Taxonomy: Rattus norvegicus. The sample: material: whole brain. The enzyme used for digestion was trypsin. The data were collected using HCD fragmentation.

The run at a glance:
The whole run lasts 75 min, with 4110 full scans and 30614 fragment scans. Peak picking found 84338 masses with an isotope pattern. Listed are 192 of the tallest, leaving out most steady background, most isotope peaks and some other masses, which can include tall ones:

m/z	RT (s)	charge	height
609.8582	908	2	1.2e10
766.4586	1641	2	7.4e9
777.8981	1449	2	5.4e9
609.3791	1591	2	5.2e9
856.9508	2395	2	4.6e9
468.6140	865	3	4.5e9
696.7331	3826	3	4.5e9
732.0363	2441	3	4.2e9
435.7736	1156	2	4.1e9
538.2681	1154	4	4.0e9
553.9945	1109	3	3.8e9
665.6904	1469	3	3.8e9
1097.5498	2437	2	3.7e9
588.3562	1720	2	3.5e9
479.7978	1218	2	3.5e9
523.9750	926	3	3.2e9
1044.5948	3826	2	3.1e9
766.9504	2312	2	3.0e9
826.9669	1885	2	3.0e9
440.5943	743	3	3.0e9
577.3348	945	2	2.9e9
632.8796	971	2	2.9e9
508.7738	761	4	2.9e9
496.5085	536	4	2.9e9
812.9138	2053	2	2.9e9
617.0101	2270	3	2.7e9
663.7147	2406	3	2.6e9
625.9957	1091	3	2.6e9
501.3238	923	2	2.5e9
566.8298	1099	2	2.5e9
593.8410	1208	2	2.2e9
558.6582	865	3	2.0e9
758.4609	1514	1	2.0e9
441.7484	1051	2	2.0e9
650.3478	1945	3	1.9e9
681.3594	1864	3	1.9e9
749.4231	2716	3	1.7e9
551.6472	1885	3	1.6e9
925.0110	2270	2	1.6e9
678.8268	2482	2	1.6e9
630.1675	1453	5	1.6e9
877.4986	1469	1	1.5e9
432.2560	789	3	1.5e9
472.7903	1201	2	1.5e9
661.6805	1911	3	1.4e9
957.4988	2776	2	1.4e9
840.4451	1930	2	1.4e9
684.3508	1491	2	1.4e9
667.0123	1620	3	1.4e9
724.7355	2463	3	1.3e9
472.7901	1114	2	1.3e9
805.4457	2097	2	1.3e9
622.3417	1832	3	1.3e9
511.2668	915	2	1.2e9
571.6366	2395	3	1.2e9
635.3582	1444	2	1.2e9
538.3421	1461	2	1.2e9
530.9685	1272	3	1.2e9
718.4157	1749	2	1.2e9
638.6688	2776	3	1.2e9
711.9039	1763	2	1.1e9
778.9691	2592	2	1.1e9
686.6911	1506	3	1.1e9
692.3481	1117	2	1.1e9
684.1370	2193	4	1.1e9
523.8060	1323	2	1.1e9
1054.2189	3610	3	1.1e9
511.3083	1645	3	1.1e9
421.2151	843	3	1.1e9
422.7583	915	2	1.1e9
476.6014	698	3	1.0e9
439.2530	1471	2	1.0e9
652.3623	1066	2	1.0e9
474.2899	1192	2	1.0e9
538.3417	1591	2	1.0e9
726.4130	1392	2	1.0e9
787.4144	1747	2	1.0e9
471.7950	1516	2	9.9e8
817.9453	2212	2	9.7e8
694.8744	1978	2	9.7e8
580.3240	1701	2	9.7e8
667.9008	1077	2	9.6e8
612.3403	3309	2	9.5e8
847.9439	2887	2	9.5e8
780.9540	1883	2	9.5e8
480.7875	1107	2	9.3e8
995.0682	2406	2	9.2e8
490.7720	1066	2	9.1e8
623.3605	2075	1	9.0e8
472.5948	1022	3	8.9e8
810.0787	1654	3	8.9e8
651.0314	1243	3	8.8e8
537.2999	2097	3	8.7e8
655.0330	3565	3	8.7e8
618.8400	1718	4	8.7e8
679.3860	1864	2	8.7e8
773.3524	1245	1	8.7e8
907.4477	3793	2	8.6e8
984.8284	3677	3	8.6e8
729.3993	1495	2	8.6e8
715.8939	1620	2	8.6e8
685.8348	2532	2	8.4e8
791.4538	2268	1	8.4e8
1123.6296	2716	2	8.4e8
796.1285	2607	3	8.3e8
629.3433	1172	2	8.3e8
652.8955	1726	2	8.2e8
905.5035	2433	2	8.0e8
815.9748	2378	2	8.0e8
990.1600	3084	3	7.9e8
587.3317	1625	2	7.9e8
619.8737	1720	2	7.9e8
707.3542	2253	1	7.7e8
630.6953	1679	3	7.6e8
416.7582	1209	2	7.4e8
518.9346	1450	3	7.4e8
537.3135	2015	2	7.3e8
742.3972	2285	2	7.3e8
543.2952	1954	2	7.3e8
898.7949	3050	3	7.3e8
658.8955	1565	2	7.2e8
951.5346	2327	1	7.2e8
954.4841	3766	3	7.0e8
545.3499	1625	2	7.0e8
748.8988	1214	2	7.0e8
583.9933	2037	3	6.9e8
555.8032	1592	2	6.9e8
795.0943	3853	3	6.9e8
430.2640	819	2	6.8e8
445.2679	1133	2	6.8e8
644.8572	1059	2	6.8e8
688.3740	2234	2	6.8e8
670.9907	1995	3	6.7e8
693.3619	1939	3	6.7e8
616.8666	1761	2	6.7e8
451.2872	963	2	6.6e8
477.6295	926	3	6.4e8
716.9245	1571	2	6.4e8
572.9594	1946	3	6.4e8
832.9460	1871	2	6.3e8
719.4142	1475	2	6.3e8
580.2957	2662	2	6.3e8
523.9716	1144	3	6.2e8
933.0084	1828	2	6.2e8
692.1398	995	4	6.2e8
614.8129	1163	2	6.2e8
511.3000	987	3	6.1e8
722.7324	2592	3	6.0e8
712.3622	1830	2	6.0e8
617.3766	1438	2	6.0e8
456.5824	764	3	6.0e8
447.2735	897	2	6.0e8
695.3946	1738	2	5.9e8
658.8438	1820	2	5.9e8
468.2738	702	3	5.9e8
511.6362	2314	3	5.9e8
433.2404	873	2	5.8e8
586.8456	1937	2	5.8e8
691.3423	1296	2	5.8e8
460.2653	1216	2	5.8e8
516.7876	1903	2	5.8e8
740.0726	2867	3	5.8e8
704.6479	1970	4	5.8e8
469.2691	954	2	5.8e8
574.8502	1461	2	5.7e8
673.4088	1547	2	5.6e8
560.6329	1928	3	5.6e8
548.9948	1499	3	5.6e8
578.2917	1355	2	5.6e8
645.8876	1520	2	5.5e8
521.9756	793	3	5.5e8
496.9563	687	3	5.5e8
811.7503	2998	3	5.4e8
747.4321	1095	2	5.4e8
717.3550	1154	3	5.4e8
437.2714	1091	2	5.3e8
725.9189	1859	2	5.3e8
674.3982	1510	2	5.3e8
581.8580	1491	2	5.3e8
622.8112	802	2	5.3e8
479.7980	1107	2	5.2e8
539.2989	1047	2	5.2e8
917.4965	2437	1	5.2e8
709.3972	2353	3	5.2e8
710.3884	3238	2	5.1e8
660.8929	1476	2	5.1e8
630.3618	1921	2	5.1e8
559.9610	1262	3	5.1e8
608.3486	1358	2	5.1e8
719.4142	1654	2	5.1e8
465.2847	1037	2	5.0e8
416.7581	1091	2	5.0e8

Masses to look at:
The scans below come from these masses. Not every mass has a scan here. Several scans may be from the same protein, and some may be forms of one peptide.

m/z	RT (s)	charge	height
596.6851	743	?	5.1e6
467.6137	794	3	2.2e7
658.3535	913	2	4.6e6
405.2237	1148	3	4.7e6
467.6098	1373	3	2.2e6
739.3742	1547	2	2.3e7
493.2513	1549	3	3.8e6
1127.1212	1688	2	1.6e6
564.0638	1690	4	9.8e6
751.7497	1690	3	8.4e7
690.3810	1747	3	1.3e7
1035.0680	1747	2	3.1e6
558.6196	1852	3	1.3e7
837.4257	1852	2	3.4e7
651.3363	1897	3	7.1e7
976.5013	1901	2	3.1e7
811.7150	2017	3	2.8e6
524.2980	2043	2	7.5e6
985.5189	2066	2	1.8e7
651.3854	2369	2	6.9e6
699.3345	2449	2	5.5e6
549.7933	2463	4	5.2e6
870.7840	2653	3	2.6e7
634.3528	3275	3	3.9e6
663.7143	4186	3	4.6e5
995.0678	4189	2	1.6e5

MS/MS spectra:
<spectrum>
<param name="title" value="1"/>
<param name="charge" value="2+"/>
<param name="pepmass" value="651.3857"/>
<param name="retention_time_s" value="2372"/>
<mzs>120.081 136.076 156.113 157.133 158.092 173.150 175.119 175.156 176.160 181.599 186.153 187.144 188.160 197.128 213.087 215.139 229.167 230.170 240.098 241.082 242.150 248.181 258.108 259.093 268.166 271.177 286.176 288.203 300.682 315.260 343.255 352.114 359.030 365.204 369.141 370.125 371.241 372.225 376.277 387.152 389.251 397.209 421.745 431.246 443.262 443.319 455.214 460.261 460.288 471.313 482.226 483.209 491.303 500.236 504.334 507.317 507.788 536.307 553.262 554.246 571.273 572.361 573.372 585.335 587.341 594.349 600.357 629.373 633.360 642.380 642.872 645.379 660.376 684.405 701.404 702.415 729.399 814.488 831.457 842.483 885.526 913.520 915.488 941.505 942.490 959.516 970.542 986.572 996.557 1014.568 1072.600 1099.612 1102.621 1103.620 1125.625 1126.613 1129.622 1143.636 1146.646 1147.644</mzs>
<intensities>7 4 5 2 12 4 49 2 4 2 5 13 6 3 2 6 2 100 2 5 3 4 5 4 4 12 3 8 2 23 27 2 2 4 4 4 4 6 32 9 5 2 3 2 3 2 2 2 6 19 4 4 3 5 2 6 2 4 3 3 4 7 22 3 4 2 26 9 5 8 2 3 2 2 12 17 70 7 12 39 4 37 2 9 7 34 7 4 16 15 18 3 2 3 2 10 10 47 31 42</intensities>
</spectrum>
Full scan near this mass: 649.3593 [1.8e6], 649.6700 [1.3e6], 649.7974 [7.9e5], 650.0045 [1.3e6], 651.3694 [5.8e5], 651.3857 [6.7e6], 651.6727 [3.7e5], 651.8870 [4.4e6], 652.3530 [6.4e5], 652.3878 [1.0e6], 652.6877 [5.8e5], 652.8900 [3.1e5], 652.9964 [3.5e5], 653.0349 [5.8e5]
Interpreted peaks: 175.119 y1 | 288.203 y2 | 389.251 y3 | 460.288 y4 | 573.372 y5 | 702.415 y6 | 831.457 y7 | 959.516 y8 | 343.255 b1 | 471.313 b2 | 600.357 b3 | 729.399 b4 | 842.483 b5 | 913.520 b6 | 1014.568 b7 | 158.092 y1-NH3 | 271.177 y2-NH3 | 371.241 y3-H2O | 372.225 y3-NH3 | 443.262 y4-NH3 | 684.405 y6-H2O | 941.505 y8-H2O | 942.490 y8-NH3 | 996.557 b7-H2O | 315.260 a1 | 443.319 a2 | 572.361 a3 | 701.404 a4 | 814.488 a5 | 885.526 a6 | 986.572 a7 | 642.380 prec-H2O++ | 642.872 prec-NH3++ | 187.144 internal-TL-CO | 197.128 internal-TL-H2O | 215.139 internal-TL | 240.098 internal-QE-H2O | 241.082 internal-EE-H2O | 258.108 internal-QE | 259.093 internal-EE | 268.166 internal-LAT-H2O | 286.176 internal-LAT | 369.141 internal-QEE-H2O | 387.152 internal-QEE | 500.236 internal-QEEL | 230.170 intact tag
Plausible peptides:
- [TMT6plex]-IQEELATLR (prob. 0.99)

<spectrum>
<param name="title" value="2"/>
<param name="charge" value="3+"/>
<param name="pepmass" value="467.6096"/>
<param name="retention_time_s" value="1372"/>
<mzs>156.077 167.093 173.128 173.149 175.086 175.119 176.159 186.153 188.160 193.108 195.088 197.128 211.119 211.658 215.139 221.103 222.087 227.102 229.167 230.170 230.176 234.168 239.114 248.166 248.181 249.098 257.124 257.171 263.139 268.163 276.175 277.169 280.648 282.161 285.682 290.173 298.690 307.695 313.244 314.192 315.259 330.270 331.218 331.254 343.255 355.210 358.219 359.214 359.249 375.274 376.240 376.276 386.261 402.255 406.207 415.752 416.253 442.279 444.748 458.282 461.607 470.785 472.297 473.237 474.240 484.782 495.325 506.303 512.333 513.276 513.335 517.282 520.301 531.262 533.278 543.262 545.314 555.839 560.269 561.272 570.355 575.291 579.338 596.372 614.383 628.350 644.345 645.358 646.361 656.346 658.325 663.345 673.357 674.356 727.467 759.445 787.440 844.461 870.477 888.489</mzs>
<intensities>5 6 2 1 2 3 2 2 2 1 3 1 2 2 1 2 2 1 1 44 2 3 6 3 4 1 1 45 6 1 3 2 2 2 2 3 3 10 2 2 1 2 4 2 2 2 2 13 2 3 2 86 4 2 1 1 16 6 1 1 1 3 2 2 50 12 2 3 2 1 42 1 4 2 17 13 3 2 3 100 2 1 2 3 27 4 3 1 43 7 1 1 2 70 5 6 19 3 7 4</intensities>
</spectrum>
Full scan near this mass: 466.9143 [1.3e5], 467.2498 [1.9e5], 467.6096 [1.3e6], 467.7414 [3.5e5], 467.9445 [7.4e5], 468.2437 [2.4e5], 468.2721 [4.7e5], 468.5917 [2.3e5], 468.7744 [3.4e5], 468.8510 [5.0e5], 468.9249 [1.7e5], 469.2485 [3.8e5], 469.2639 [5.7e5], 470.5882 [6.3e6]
Interpreted peaks: 376.276 y1 | 513.335 y2 | 257.171 y2++ | 614.383 y3 | 307.695 y3++ | 727.467 y4 | 359.214 b1 | 474.240 b2 | 561.272 b3 | 674.356 b4 | 787.440 b5 | 888.489 b6 | 513.276 b7++ | 359.249 y1-NH3 | 495.325 y2-H2O | 596.372 y3-H2O | 298.690 y3-H2O++ | 543.262 b3-H2O | 656.346 b4-H2O | 870.477 b6-H2O | 331.218 a1 | 533.278 a3 | 646.361 a4 | 759.445 a5 | 461.607 prec-H2O+++ | 197.128 internal-LT-H2O | 211.119 internal-TH-CO | 215.139 internal-LT | 221.103 internal-TH-H2O | 239.114 internal-TH | 230.170 intact tag
Plausible peptides:
- [TMT6plex]-EDSLLTHK[TMT6plex] (prob. 0.99)

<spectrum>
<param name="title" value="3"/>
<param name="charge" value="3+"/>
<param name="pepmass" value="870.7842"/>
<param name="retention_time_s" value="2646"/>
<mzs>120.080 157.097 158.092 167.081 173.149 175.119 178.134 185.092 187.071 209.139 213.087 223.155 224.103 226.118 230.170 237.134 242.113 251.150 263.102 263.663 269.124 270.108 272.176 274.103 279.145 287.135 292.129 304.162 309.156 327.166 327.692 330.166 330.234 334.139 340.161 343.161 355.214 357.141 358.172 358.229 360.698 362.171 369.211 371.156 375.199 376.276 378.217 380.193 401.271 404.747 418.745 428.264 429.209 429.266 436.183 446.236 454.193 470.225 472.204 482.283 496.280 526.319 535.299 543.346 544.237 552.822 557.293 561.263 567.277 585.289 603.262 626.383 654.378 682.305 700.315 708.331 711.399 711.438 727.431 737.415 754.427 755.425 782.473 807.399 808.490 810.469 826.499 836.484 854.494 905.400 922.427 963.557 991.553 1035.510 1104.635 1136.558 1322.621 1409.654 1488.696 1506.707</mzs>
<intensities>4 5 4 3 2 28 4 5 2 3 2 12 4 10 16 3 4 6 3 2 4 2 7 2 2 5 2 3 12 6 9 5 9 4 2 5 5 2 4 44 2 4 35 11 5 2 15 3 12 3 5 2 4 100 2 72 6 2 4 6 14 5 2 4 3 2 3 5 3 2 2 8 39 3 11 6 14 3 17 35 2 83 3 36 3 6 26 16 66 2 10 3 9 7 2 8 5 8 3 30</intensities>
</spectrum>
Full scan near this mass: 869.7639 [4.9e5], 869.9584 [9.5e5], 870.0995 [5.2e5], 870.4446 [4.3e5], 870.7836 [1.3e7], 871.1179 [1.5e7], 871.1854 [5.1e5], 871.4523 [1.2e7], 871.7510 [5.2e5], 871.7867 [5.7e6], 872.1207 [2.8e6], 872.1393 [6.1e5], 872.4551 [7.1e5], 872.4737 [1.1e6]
Interpreted peaks: 175.119 y1 | 304.162 y2 | 375.199 y3 | 446.236 y4 | 561.263 y5 | 708.331 y6 | 807.399 y7 | 922.427 y8 | 1035.510 y9 | 1136.558 y10 | 1322.621 y12 | 1409.654 y13 | 1506.707 y14 | 358.229 b1 | 429.266 b2 | 526.319 b3 | 654.378 b4 | 755.425 b5 | 854.494 b6 | 991.553 b7 | 496.280 b7++ | 1104.635 b8 | 552.822 b8++ | 158.092 y1-NH3 | 287.135 y2-NH3 | 358.172 y3-NH3 | 429.209 y4-NH3 | 544.237 y5-NH3 | 905.400 y8-NH3 | 1488.696 y14-H2O | 737.415 b5-H2O | 836.484 b6-H2O | 330.234 a1 | 401.271 a2 | 626.383 a4 | 727.431 a5 | 826.499 a6 | 963.557 a7 | 157.097 internal-PS-CO | 167.081 internal-PS-H2O | 185.092 internal-PS | 187.071 internal-GE | 209.139 internal-VH-CO | 223.155 internal-HL-CO | 224.103 internal-PSG-H2O | 226.118 internal-PQ | 237.134 internal-VH | 242.113 internal-PSG | 251.150 internal-HL | 263.102 internal-FD | 274.103 internal-SGE | 309.156 internal-PQT-H2O | 327.166 internal-PQT | 330.166 internal-TLD | 334.139 internal-FDA | 362.171 internal-DVF | 371.156 internal-PSGE | 472.204 internal-PSGET | 585.289 internal-PSGETL | 120.080 imm(F) | 230.170 intact tag
Plausible peptides:
- [TMT6plex]-QAPQTVHLPSGETLDVFDAAER (prob. 0.99)

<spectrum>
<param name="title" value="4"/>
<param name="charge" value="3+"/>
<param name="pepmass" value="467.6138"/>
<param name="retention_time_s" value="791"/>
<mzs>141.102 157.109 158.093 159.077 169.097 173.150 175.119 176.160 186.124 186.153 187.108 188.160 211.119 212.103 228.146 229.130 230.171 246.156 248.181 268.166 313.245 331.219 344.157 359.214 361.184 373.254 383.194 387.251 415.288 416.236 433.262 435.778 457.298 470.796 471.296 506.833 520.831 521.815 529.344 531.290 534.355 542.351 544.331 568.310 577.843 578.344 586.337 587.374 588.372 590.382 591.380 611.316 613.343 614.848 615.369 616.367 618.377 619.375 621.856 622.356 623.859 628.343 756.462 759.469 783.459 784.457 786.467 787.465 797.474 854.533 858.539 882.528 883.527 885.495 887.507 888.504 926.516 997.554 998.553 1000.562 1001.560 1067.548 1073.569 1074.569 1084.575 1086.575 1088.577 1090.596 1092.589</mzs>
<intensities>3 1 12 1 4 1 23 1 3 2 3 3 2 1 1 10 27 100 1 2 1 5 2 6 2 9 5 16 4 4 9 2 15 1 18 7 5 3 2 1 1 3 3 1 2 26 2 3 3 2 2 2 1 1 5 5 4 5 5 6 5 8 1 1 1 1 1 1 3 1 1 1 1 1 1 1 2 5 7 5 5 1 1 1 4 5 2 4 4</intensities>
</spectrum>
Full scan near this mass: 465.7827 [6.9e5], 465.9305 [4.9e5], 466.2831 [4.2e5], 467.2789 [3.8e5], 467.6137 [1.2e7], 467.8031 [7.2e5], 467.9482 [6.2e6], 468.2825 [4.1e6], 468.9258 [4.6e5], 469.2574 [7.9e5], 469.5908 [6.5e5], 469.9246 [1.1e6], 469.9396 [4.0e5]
Interpreted peaks: 175.119 y1 | 246.156 y2 | 361.184 y3 | 531.290 y5 | 628.343 y6 | 521.815 y8++ | 359.214 b1 | 416.236 b2 | 387.251 b3++ | 435.778 b4++ | 471.296 b5++ | 520.831 b6++ | 578.344 b7++ | 157.109 y1-H2O | 158.093 y1-NH3 | 228.146 y2-H2O | 229.130 y2-NH3 | 344.157 y3-NH3 | 611.316 y6-NH3 | 756.462 b3-NH3 | 331.219 a1 | 141.102 internal-PA-CO | 169.097 internal-PA | 268.166 internal-PAV | 383.194 internal-PAVD | 415.288 internal-GK[TMT6plex] | 230.171 intact tag
Plausible peptides:
- [TMT6plex]-EGK[TMT6plex]PAVDAR (prob. 0.99)

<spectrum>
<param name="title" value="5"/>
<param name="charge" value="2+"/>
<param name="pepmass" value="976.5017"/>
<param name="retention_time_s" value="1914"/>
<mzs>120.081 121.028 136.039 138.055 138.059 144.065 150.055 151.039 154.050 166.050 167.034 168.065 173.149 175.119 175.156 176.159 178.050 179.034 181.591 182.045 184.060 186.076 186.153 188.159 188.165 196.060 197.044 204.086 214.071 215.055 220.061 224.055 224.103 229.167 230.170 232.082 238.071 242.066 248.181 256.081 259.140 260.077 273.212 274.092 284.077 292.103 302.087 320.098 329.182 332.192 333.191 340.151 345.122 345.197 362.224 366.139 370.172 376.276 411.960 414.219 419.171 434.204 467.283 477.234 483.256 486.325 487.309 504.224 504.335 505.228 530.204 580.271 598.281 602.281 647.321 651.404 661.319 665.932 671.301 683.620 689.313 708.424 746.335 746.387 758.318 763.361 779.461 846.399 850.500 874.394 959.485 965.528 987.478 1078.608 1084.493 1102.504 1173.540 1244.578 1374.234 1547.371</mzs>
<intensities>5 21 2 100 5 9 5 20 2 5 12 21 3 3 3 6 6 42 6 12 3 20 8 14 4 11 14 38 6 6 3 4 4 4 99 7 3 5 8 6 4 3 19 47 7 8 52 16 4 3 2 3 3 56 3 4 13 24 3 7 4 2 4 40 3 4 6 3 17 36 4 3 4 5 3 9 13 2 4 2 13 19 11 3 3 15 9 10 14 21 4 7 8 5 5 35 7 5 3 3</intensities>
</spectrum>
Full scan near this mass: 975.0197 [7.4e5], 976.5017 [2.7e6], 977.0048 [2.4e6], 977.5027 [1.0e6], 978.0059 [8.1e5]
Interpreted peaks: 376.276 y1 | 504.335 y2 | 651.404 y3 | 708.424 y4 | 779.461 y5 | 850.500 y6 | 965.528 y7 | 1078.608 y8 | 345.197 b1 | 505.228 b2 | 602.281 b3 | 689.313 b4 | 746.335 b5 | 874.394 b6 | 987.478 b7 | 1102.504 b8 | 1173.540 b9 | 1244.578 b10 | 486.325 y2-H2O | 487.309 y2-NH3 | 671.301 b4-H2O | 1084.493 b8-H2O | 477.234 a2 | 661.319 a4 | 846.399 a6 | 959.485 a7 | 345.122 internal-C[Carbamidomethyl]PS | 370.172 internal-PSGQ | 483.256 internal-PSGQL | 598.281 internal-PSGQLD | 120.081 imm(F) | 230.170 intact tag
Plausible peptides:
- [TMT6plex]-DC[Carbamidomethyl]PSGQLDAAGFQK[TMT6plex] (prob. 0.99)

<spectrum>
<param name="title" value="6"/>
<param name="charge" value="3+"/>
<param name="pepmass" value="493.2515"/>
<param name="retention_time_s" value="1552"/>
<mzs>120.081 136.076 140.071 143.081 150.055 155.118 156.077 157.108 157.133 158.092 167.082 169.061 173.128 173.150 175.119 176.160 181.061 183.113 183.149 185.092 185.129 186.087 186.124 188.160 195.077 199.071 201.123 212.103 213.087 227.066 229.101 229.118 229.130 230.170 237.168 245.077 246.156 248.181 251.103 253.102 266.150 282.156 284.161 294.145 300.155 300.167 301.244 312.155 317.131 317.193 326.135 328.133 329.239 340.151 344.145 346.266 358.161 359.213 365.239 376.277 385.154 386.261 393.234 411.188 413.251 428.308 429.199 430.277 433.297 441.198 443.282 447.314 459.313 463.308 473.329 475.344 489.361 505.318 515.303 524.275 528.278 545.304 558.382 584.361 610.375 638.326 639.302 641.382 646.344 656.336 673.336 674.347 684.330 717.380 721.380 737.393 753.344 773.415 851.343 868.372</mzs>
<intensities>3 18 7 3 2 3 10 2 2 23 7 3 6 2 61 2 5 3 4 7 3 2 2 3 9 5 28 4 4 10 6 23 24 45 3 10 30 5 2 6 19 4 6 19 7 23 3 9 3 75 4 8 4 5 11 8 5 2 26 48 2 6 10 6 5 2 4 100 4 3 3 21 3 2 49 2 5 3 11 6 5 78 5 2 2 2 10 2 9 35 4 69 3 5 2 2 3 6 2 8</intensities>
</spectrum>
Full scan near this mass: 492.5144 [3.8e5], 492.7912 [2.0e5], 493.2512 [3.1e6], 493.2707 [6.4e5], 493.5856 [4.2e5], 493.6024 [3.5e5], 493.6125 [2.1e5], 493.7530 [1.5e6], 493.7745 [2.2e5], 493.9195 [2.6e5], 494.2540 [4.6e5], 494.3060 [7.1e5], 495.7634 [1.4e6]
Interpreted peaks: 376.277 y1 | 447.314 y2 | 610.375 y3 | 393.234 b1 | 524.275 b2 | 639.302 b3 | 753.344 b4 | 868.372 b5 | 851.343 b5-NH3 | 365.239 a1 | 136.076 imm(Y) | 230.170 intact tag
Plausible peptides:
- [TMT6plex]-YMDNDYAK[TMT6plex] (prob. 0.90)

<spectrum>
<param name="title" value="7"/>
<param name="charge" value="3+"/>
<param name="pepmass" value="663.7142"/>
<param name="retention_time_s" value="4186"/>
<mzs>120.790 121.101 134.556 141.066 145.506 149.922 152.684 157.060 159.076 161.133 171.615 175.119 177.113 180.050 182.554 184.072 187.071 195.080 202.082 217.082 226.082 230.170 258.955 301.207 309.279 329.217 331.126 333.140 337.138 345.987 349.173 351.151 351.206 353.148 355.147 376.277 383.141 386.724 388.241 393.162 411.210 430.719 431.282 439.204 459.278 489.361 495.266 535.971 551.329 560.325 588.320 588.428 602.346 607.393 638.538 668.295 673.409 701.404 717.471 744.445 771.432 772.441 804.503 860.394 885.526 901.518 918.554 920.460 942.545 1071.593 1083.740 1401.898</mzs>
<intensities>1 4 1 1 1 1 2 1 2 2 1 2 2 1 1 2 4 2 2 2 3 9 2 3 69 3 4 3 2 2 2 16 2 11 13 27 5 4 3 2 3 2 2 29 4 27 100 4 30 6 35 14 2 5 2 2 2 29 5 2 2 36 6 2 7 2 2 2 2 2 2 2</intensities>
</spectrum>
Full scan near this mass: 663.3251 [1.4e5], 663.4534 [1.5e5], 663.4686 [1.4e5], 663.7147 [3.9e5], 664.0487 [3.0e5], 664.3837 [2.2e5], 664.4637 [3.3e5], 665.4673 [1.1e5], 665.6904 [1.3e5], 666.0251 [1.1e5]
Interpreted peaks: 376.277 y1 | 489.361 y2 | 588.428 y3 | 717.471 y4 | 804.503 y5 | 918.554 y6 | 301.207 b1 | 388.241 b2 | 459.278 b3 | 588.320 b4 | 701.404 b5 | 772.441 b6 | 885.526 b7 | 942.545 b8 | 1071.593 b9 | 901.518 y6-NH3 | 431.282 a3 | 560.325 a4 | 673.409 a5 | 744.445 a6 | 331.126 internal-ENS | 230.170 intact tag
Plausible peptides:
- [TMT6plex]-ASAELALGENSEVLK[TMT6plex] (prob. 0.99)

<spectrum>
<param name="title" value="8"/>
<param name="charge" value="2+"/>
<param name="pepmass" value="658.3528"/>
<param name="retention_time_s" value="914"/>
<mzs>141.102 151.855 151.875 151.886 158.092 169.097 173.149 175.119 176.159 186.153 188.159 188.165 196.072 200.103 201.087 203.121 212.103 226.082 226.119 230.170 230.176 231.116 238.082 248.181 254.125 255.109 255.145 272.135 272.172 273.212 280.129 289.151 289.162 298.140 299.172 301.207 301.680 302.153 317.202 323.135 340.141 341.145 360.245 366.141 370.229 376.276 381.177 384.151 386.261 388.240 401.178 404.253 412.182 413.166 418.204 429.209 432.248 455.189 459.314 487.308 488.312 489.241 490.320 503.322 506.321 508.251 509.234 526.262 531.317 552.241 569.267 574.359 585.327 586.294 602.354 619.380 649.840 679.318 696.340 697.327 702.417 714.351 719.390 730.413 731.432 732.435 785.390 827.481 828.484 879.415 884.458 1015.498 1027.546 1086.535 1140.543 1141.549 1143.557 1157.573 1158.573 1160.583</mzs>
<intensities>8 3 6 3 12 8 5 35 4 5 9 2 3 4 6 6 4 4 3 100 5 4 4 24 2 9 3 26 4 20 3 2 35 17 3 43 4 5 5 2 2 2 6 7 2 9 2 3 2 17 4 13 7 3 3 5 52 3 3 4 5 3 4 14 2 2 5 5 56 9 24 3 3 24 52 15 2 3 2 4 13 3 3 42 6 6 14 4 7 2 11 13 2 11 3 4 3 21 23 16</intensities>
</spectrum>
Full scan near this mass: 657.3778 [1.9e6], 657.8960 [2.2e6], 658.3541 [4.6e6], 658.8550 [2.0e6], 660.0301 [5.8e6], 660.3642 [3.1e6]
Interpreted peaks: 175.119 y1 | 289.162 y2 | 418.204 y3 | 489.241 y4 | 586.294 y5 | 714.351 y6 | 785.390 y7 | 884.458 y8 | 1015.498 y9 | 508.251 y9++ | 301.207 b1 | 432.248 b2 | 531.317 b3 | 602.354 b4 | 730.413 b5 | 1027.546 b8 | 158.092 y1-NH3 | 272.135 y2-NH3 | 401.178 y3-NH3 | 569.267 y5-NH3 | 696.340 y6-H2O | 697.327 y6-NH3 | 273.212 a1 | 404.253 a2 | 503.322 a3 | 574.359 a4 | 702.417 a5 | 649.840 prec-NH3++ | 141.102 internal-PA-CO | 169.097 internal-PA | 200.103 internal-AQ | 201.087 internal-AE | 203.121 internal-MV-CO | 226.119 internal-QP | 231.116 internal-MV | 280.129 internal-PAE-H2O | 298.140 internal-PAE | 299.172 internal-VAQ | 302.153 internal-MVA | 412.182 internal-PAEN | 230.170 intact tag
Plausible peptides:
- [TMT6plex]-AMVAQPAENR (prob. 0.99)

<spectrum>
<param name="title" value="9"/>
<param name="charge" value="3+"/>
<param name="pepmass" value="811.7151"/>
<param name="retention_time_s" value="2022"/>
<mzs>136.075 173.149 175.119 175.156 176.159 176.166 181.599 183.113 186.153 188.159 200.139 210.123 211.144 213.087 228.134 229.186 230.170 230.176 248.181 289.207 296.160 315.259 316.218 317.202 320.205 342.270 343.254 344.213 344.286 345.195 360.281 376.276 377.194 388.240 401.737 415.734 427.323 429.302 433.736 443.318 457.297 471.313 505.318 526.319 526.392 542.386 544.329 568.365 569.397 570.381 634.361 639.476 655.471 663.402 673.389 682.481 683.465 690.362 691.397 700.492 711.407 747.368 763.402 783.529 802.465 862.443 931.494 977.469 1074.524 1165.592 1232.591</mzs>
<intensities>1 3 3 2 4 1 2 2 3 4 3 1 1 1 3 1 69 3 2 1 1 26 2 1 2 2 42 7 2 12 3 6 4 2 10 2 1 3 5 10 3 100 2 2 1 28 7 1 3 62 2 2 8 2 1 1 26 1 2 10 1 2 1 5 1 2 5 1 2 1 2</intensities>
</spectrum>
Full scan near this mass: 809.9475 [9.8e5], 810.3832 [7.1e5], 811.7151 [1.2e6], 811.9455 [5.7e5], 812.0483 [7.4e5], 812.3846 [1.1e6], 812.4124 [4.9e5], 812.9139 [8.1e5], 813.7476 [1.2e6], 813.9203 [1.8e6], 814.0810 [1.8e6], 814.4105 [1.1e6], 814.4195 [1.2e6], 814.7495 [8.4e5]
Interpreted peaks: 175.119 y1 | 690.362 y6 | 862.443 y8 | 977.469 y9 | 1074.524 y10 | 1232.591 y12 | 388.240 b2 | 136.075 imm(Y) | 230.170 intact tag
Plausible peptides:
- [TMT6plex]-ASM[Oxidation]M[Oxidation]YLENGTPDTAAMALER (prob. 0.90)

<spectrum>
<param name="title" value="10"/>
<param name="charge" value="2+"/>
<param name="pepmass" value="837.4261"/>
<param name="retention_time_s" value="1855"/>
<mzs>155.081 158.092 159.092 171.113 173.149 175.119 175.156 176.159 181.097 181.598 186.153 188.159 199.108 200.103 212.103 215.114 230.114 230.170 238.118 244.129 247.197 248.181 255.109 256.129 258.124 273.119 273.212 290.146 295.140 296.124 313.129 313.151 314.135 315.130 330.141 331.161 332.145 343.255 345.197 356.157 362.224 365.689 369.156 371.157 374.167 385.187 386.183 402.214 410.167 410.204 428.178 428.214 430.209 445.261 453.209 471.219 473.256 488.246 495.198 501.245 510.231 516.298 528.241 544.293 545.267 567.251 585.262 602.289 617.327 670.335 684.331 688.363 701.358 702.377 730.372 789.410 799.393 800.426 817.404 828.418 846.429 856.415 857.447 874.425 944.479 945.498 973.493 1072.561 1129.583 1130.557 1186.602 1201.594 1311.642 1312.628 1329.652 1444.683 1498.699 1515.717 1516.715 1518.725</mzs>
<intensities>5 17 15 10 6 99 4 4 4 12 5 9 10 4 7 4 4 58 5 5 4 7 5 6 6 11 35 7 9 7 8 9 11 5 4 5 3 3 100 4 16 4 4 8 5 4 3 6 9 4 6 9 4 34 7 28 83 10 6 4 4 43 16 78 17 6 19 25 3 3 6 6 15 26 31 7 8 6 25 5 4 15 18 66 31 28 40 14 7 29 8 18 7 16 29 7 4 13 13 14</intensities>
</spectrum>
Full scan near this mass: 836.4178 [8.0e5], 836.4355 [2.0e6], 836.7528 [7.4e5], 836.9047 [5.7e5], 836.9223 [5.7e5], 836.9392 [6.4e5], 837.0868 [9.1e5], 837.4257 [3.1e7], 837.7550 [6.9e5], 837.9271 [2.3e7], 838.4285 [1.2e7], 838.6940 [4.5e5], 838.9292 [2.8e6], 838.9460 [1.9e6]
Interpreted peaks: 175.119 y1 | 290.146 y2 | 488.246 y4 | 545.267 y5 | 602.289 y6 | 701.358 y7 | 800.426 y8 | 857.447 y9 | 944.479 y10 | 1130.557 y11 | 1201.594 y12 | 1329.652 y13 | 345.197 b1 | 473.256 b2 | 544.293 b3 | 730.372 b4 | 817.404 b5 | 874.425 b6 | 973.493 b7 | 1072.561 b8 | 1129.583 b9 | 1186.602 b10 | 158.092 y1-NH3 | 273.119 y2-NH3 | 374.167 y3-NH3 | 471.219 y4-NH3 | 528.241 y5-NH3 | 585.262 y6-NH3 | 684.331 y7-NH3 | 1311.642 y13-H2O | 1312.628 y13-NH3 | 799.393 b5-H2O | 856.415 b6-H2O | 445.261 a2 | 516.298 a3 | 702.377 a4 | 789.410 a5 | 846.429 a6 | 945.498 a7 | 828.418 prec-H2O++ | 155.081 internal-GP | 171.113 internal-PT-CO | 181.097 internal-PT-H2O | 199.108 internal-PT | 200.103 internal-QA | 212.103 internal-GGP | 238.118 internal-GPT-H2O | 244.129 internal-SGV | 256.129 internal-GPT | 258.124 internal-AW | 296.124 internal-PTD-H2O | 313.151 internal-GGPT | 314.135 internal-PTD | 371.157 internal-GPTD | 386.183 internal-QAW | 430.209 internal-WSGV | 159.092 imm(W) | 230.170 intact tag
Plausible peptides:
- [TMT6plex]-DQAWSGVVGGPTDR (prob. 0.99)

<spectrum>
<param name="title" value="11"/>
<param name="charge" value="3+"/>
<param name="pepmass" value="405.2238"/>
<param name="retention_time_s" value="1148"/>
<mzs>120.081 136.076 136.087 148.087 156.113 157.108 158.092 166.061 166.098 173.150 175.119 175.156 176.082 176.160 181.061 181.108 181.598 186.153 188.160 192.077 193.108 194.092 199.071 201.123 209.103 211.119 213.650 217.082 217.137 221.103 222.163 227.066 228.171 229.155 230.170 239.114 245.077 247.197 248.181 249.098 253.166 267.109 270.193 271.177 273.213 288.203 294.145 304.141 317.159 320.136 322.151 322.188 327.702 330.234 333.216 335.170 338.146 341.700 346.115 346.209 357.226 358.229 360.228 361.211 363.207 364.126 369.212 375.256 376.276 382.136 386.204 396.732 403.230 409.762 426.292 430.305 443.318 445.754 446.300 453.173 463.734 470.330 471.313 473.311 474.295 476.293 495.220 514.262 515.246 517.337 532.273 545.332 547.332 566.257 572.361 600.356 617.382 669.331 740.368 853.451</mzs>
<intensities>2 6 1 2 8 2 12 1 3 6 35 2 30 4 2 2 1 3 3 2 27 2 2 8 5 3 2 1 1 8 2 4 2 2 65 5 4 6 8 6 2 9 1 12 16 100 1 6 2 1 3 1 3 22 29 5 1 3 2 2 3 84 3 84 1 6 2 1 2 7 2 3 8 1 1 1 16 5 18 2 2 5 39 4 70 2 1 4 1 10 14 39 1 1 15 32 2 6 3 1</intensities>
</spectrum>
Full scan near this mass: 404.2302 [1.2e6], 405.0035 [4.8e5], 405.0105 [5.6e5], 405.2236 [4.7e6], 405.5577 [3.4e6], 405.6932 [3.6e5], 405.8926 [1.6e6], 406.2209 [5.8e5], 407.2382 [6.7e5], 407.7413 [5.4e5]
Interpreted peaks: 175.119 y1 | 288.203 y2 | 403.230 y3 | 532.273 y4 | 669.331 y5 | 335.170 y5++ | 740.368 y6 | 853.451 y7 | 361.211 b1 | 474.295 b2 | 545.332 b3 | 341.700 b4++ | 463.734 b6++ | 157.108 y1-H2O | 158.092 y1-NH3 | 270.193 y2-H2O | 271.177 y2-NH3 | 386.204 y3-NH3 | 514.262 y4-H2O | 515.246 y4-NH3 | 333.216 a1 | 446.300 a2 | 517.337 a3 | 181.108 internal-AH-CO | 209.103 internal-AH | 217.082 internal-ED-CO | 227.066 internal-ED-H2O | 239.114 internal-HE-CO | 245.077 internal-ED | 249.098 internal-HE-H2O | 267.109 internal-HE | 320.136 internal-AHE-H2O | 322.188 internal-LAH | 338.146 internal-AHE | 364.126 internal-HED-H2O | 382.136 internal-HED | 453.173 internal-AHED | 495.220 internal-HEDL | 230.170 intact tag
Plausible peptides:
- [TMT6plex]-MLAHEDLR (prob. 0.99)

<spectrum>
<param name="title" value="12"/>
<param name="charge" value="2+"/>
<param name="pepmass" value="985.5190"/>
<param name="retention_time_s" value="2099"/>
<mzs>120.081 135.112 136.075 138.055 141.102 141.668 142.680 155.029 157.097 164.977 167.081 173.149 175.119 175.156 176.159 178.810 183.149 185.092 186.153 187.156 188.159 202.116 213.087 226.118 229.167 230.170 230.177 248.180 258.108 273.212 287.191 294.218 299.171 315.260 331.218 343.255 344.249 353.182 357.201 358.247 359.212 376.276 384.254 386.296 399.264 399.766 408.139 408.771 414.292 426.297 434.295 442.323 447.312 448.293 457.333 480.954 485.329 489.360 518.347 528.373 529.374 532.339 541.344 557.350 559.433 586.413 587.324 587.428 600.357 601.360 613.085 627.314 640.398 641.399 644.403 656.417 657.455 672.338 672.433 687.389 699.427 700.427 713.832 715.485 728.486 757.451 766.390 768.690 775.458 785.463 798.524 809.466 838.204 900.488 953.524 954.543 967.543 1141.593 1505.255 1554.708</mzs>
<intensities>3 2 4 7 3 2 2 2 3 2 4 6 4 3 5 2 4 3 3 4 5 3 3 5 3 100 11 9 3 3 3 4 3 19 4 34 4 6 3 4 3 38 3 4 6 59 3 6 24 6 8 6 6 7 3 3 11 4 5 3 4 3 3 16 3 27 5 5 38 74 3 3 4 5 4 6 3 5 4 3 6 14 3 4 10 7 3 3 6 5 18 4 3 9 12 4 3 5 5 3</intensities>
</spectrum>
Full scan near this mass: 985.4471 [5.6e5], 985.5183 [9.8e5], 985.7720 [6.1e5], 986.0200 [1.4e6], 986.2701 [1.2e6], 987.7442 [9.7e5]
Interpreted peaks: 376.276 y1 | 447.312 y2 | 518.347 y3 | 809.466 y5 | 343.255 b1 | 442.323 b2 | 557.350 b3 | 656.417 b4 | 785.463 b5 | 900.488 b6 | 315.260 a1 | 953.524 prec-CH4SO++ | 136.075 imm(Y) | 230.170 intact tag
Plausible peptides:
- [TMT6plex]-LVDVEDM[Oxidation]NYQAAK[TMT6plex] (prob. 0.99)

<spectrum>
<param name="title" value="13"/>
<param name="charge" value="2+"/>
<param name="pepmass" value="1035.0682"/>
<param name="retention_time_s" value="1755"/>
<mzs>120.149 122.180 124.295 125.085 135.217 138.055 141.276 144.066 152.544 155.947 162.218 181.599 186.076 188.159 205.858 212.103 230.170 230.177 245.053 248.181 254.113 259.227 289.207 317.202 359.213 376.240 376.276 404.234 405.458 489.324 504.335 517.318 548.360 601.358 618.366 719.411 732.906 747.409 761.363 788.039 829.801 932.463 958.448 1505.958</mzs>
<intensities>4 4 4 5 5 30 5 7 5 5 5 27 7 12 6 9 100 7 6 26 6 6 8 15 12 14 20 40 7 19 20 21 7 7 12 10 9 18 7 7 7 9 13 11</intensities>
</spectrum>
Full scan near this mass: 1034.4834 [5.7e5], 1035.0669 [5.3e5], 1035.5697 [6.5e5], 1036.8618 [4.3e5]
Interpreted peaks: 376.276 y1 | 504.335 y2 | 317.202 b1 | 404.234 b2 | 517.318 b3 | 618.366 b4 | 747.409 b5 | 289.207 a1 | 376.240 a2 | 489.324 a3 | 719.411 a5 | 212.103 internal-GPG | 230.170 intact tag
Plausible peptides:
- [TMT6plex]-SSITEPEGPGGPNIQK[TMT6plex] (prob. 0.90)

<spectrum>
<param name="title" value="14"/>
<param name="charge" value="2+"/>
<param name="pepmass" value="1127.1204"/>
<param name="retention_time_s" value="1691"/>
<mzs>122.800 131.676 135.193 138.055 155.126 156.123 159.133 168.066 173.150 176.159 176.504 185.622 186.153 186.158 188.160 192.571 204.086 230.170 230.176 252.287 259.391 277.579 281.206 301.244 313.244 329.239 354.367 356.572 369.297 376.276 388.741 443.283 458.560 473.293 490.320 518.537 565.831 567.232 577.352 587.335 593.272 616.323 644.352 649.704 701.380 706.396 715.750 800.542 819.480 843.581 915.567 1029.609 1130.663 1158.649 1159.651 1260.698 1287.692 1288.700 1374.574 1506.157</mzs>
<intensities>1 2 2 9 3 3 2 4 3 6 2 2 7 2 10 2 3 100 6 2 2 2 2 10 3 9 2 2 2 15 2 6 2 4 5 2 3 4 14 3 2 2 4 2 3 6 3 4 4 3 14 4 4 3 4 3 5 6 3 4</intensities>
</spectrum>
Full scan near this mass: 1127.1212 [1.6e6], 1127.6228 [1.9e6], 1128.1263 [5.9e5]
Interpreted peaks: 376.276 y1 | 490.320 y2 | 577.352 y3 | 706.396 y4 | 819.480 y5 | 329.239 b1 | 443.283 b2 | 800.542 b3 | 915.567 b4 | 1029.609 b5 | 1158.649 b6 | 1287.692 b7 | 644.352 b7++ | 473.293 y2-NH3 | 301.244 a1 | 1130.663 a6 | 587.335 internal-NK[TMT6plex]D | 701.380 internal-NK[TMT6plex]DN | 230.170 intact tag | 1159.651 b6 iso1 | 1288.700 b7 iso1
Plausible peptides:
- [TMT6plex]-VNK[TMT6plex]DNEEFIESNK[TMT6plex] (prob. 0.99)

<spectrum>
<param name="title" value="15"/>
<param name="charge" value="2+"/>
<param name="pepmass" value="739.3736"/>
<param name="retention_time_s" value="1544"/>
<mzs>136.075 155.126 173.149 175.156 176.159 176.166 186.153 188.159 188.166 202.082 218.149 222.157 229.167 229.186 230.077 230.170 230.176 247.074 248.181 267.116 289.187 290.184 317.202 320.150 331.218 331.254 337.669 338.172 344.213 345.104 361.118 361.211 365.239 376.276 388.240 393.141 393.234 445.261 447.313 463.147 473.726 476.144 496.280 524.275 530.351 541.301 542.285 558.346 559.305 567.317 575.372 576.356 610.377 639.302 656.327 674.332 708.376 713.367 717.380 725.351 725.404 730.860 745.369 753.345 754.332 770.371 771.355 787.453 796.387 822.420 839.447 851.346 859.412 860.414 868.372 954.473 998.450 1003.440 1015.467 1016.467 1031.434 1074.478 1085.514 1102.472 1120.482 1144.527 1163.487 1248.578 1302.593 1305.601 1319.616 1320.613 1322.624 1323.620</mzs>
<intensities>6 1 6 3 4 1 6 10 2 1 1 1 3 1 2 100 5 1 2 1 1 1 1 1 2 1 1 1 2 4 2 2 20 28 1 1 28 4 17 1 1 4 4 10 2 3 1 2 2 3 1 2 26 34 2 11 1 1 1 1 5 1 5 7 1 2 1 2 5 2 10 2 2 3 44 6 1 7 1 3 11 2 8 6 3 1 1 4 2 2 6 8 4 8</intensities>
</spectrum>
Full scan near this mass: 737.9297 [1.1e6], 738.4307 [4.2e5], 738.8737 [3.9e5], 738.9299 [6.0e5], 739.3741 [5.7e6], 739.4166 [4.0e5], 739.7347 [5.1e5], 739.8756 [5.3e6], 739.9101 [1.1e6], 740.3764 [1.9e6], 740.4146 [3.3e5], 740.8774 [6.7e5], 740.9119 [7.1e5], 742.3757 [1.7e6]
Same neutral mass as scan 6, at another charge and at about the same time. Shared peaks include that scan's b1, b2, b3, b4, b5, y1, y2 and y3.
Interpreted peaks: 376.276 y1 | 447.313 y2 | 610.377 y3 | 725.404 y4 | 839.447 y5 | 954.473 y6 | 1085.514 y7 | 393.234 b1 | 524.275 b2 | 639.302 b3 | 753.345 b4 | 868.372 b5 | 1031.434 b6 | 1102.472 b7 | 708.376 y4-NH3 | 822.420 y5-NH3 | 851.346 b5-NH3 | 365.239 a1 | 496.280 a2 | 725.351 a4 | 1003.440 a6 | 1074.478 a7 | 730.860 prec-NH3++ | 202.082 internal-DN-CO | 230.077 internal-DN | 247.074 internal-MD | 345.104 internal-DND | 361.118 internal-MDN | 393.141 internal-NDY | 476.144 internal-MDND | 136.075 imm(Y) | 230.170 intact tag
Plausible peptides:
- [TMT6plex]-YMDNDYAK[TMT6plex] (prob. 0.99)

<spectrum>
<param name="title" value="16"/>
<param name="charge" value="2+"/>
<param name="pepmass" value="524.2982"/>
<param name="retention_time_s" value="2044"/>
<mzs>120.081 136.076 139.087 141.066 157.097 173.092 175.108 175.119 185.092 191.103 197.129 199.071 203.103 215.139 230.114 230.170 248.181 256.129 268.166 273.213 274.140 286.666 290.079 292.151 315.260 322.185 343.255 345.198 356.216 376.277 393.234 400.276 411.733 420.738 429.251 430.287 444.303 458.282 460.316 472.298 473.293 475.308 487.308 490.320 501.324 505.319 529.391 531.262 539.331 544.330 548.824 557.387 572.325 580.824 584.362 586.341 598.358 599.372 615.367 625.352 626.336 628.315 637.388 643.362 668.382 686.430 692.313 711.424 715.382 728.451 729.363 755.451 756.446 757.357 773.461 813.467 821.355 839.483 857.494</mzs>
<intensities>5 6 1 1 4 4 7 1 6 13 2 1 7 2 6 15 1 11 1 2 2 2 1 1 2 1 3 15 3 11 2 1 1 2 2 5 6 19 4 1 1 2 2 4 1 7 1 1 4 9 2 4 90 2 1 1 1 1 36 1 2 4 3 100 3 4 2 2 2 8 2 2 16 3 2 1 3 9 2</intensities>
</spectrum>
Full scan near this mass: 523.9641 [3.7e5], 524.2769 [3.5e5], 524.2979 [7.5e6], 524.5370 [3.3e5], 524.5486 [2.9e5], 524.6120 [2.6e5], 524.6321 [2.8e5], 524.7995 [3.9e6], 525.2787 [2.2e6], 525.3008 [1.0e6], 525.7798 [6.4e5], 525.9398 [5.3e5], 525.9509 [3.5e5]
Interpreted peaks: 191.103 y2 | 292.151 y3 | 345.198 b1 | 458.282 b2 | 572.325 b3 | 643.362 b4 | 756.446 b5 | 857.494 b6 | 173.092 y2-H2O | 274.140 y3-H2O | 625.352 b4-H2O | 626.336 b4-NH3 | 839.483 b6-H2O | 430.287 a2 | 544.330 a3 | 615.367 a4 | 728.451 a5 | 175.108 internal-TT-CO | 185.092 internal-TT-H2O | 197.129 internal-IT-H2O | 203.103 internal-TT | 215.139 internal-IT | 230.170 intact tag
Plausible peptides:
- [TMT6plex]-DLNAITTA (prob. 0.99)

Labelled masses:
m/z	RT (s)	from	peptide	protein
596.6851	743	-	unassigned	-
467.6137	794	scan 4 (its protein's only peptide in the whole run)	[TMT6plex]-EGK[TMT6plex]PAVDAR	Ilkap (rests on one peptide)
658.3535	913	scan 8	[TMT6plex]-AMVAQPAENR	Niban1
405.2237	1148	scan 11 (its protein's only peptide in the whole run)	[TMT6plex]-MLAHEDLR	Arl5a (rests on one peptide)
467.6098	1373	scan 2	[TMT6plex]-EDSLLTHK[TMT6plex]	Epb41l5
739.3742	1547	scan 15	[TMT6plex]-YMDNDYAK[TMT6plex]	Napg
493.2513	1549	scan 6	[TMT6plex]-YMDNDYAK[TMT6plex]	Napg
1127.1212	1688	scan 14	[TMT6plex]-VNK[TMT6plex]DNEEFIESNK[TMT6plex]	Ceruloplasmin (A0A8I6A708)
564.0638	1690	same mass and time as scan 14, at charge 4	[TMT6plex]-VNK[TMT6plex]DNEEFIESNK[TMT6plex]	Ceruloplasmin (A0A8I6A708)
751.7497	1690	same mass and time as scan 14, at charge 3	[TMT6plex]-VNK[TMT6plex]DNEEFIESNK[TMT6plex]	Ceruloplasmin (A0A8I6A708)
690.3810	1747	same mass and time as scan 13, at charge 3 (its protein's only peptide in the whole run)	[TMT6plex]-SSITEPEGPGGPNIQK[TMT6plex]	Ppp1r13b (rests on one peptide)
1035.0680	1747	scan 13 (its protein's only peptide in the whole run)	[TMT6plex]-SSITEPEGPGGPNIQK[TMT6plex]	Ppp1r13b (rests on one peptide)
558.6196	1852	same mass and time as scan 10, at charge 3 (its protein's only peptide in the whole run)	[TMT6plex]-DQAWSGVVGGPTDR	Cbs (rests on one peptide)
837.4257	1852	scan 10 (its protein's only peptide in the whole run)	[TMT6plex]-DQAWSGVVGGPTDR	Cbs (rests on one peptide)
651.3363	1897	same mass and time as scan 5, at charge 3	[TMT6plex]-DC[Carbamidomethyl]PSGQLDAAGFQK[TMT6plex]	Ncs1
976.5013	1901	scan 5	[TMT6plex]-DC[Carbamidomethyl]PSGQLDAAGFQK[TMT6plex]	Ncs1
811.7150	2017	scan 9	[TMT6plex]-ASM[Oxidation]M[Oxidation]YLENGTPDTAAMALER	Napg
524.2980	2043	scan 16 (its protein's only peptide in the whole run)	[TMT6plex]-DLNAITTA	Neo1 (rests on one peptide)
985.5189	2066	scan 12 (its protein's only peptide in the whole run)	[TMT6plex]-LVDVEDM[Oxidation]NYQAAK[TMT6plex]	Acsl1 (rests on one peptide)
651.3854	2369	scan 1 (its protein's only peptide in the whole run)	[TMT6plex]-IQEELATLR	Sun2 (rests on one peptide)
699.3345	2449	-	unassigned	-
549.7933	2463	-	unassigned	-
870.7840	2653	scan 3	[TMT6plex]-QAPQTVHLPSGETLDVFDAAER	Aco1
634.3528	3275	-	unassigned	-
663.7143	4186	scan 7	[TMT6plex]-ASAELALGENSEVLK[TMT6plex]	Got2
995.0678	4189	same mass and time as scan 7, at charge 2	[TMT6plex]-ASAELALGENSEVLK[TMT6plex]	Got2

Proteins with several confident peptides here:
- Scans 6, 9 and 15: 2 peptides of Gamma-soluble NSF attachment protein (Napg, A6IXL2). These scans cover residues 101-120 and 261-268 of its 312 residues.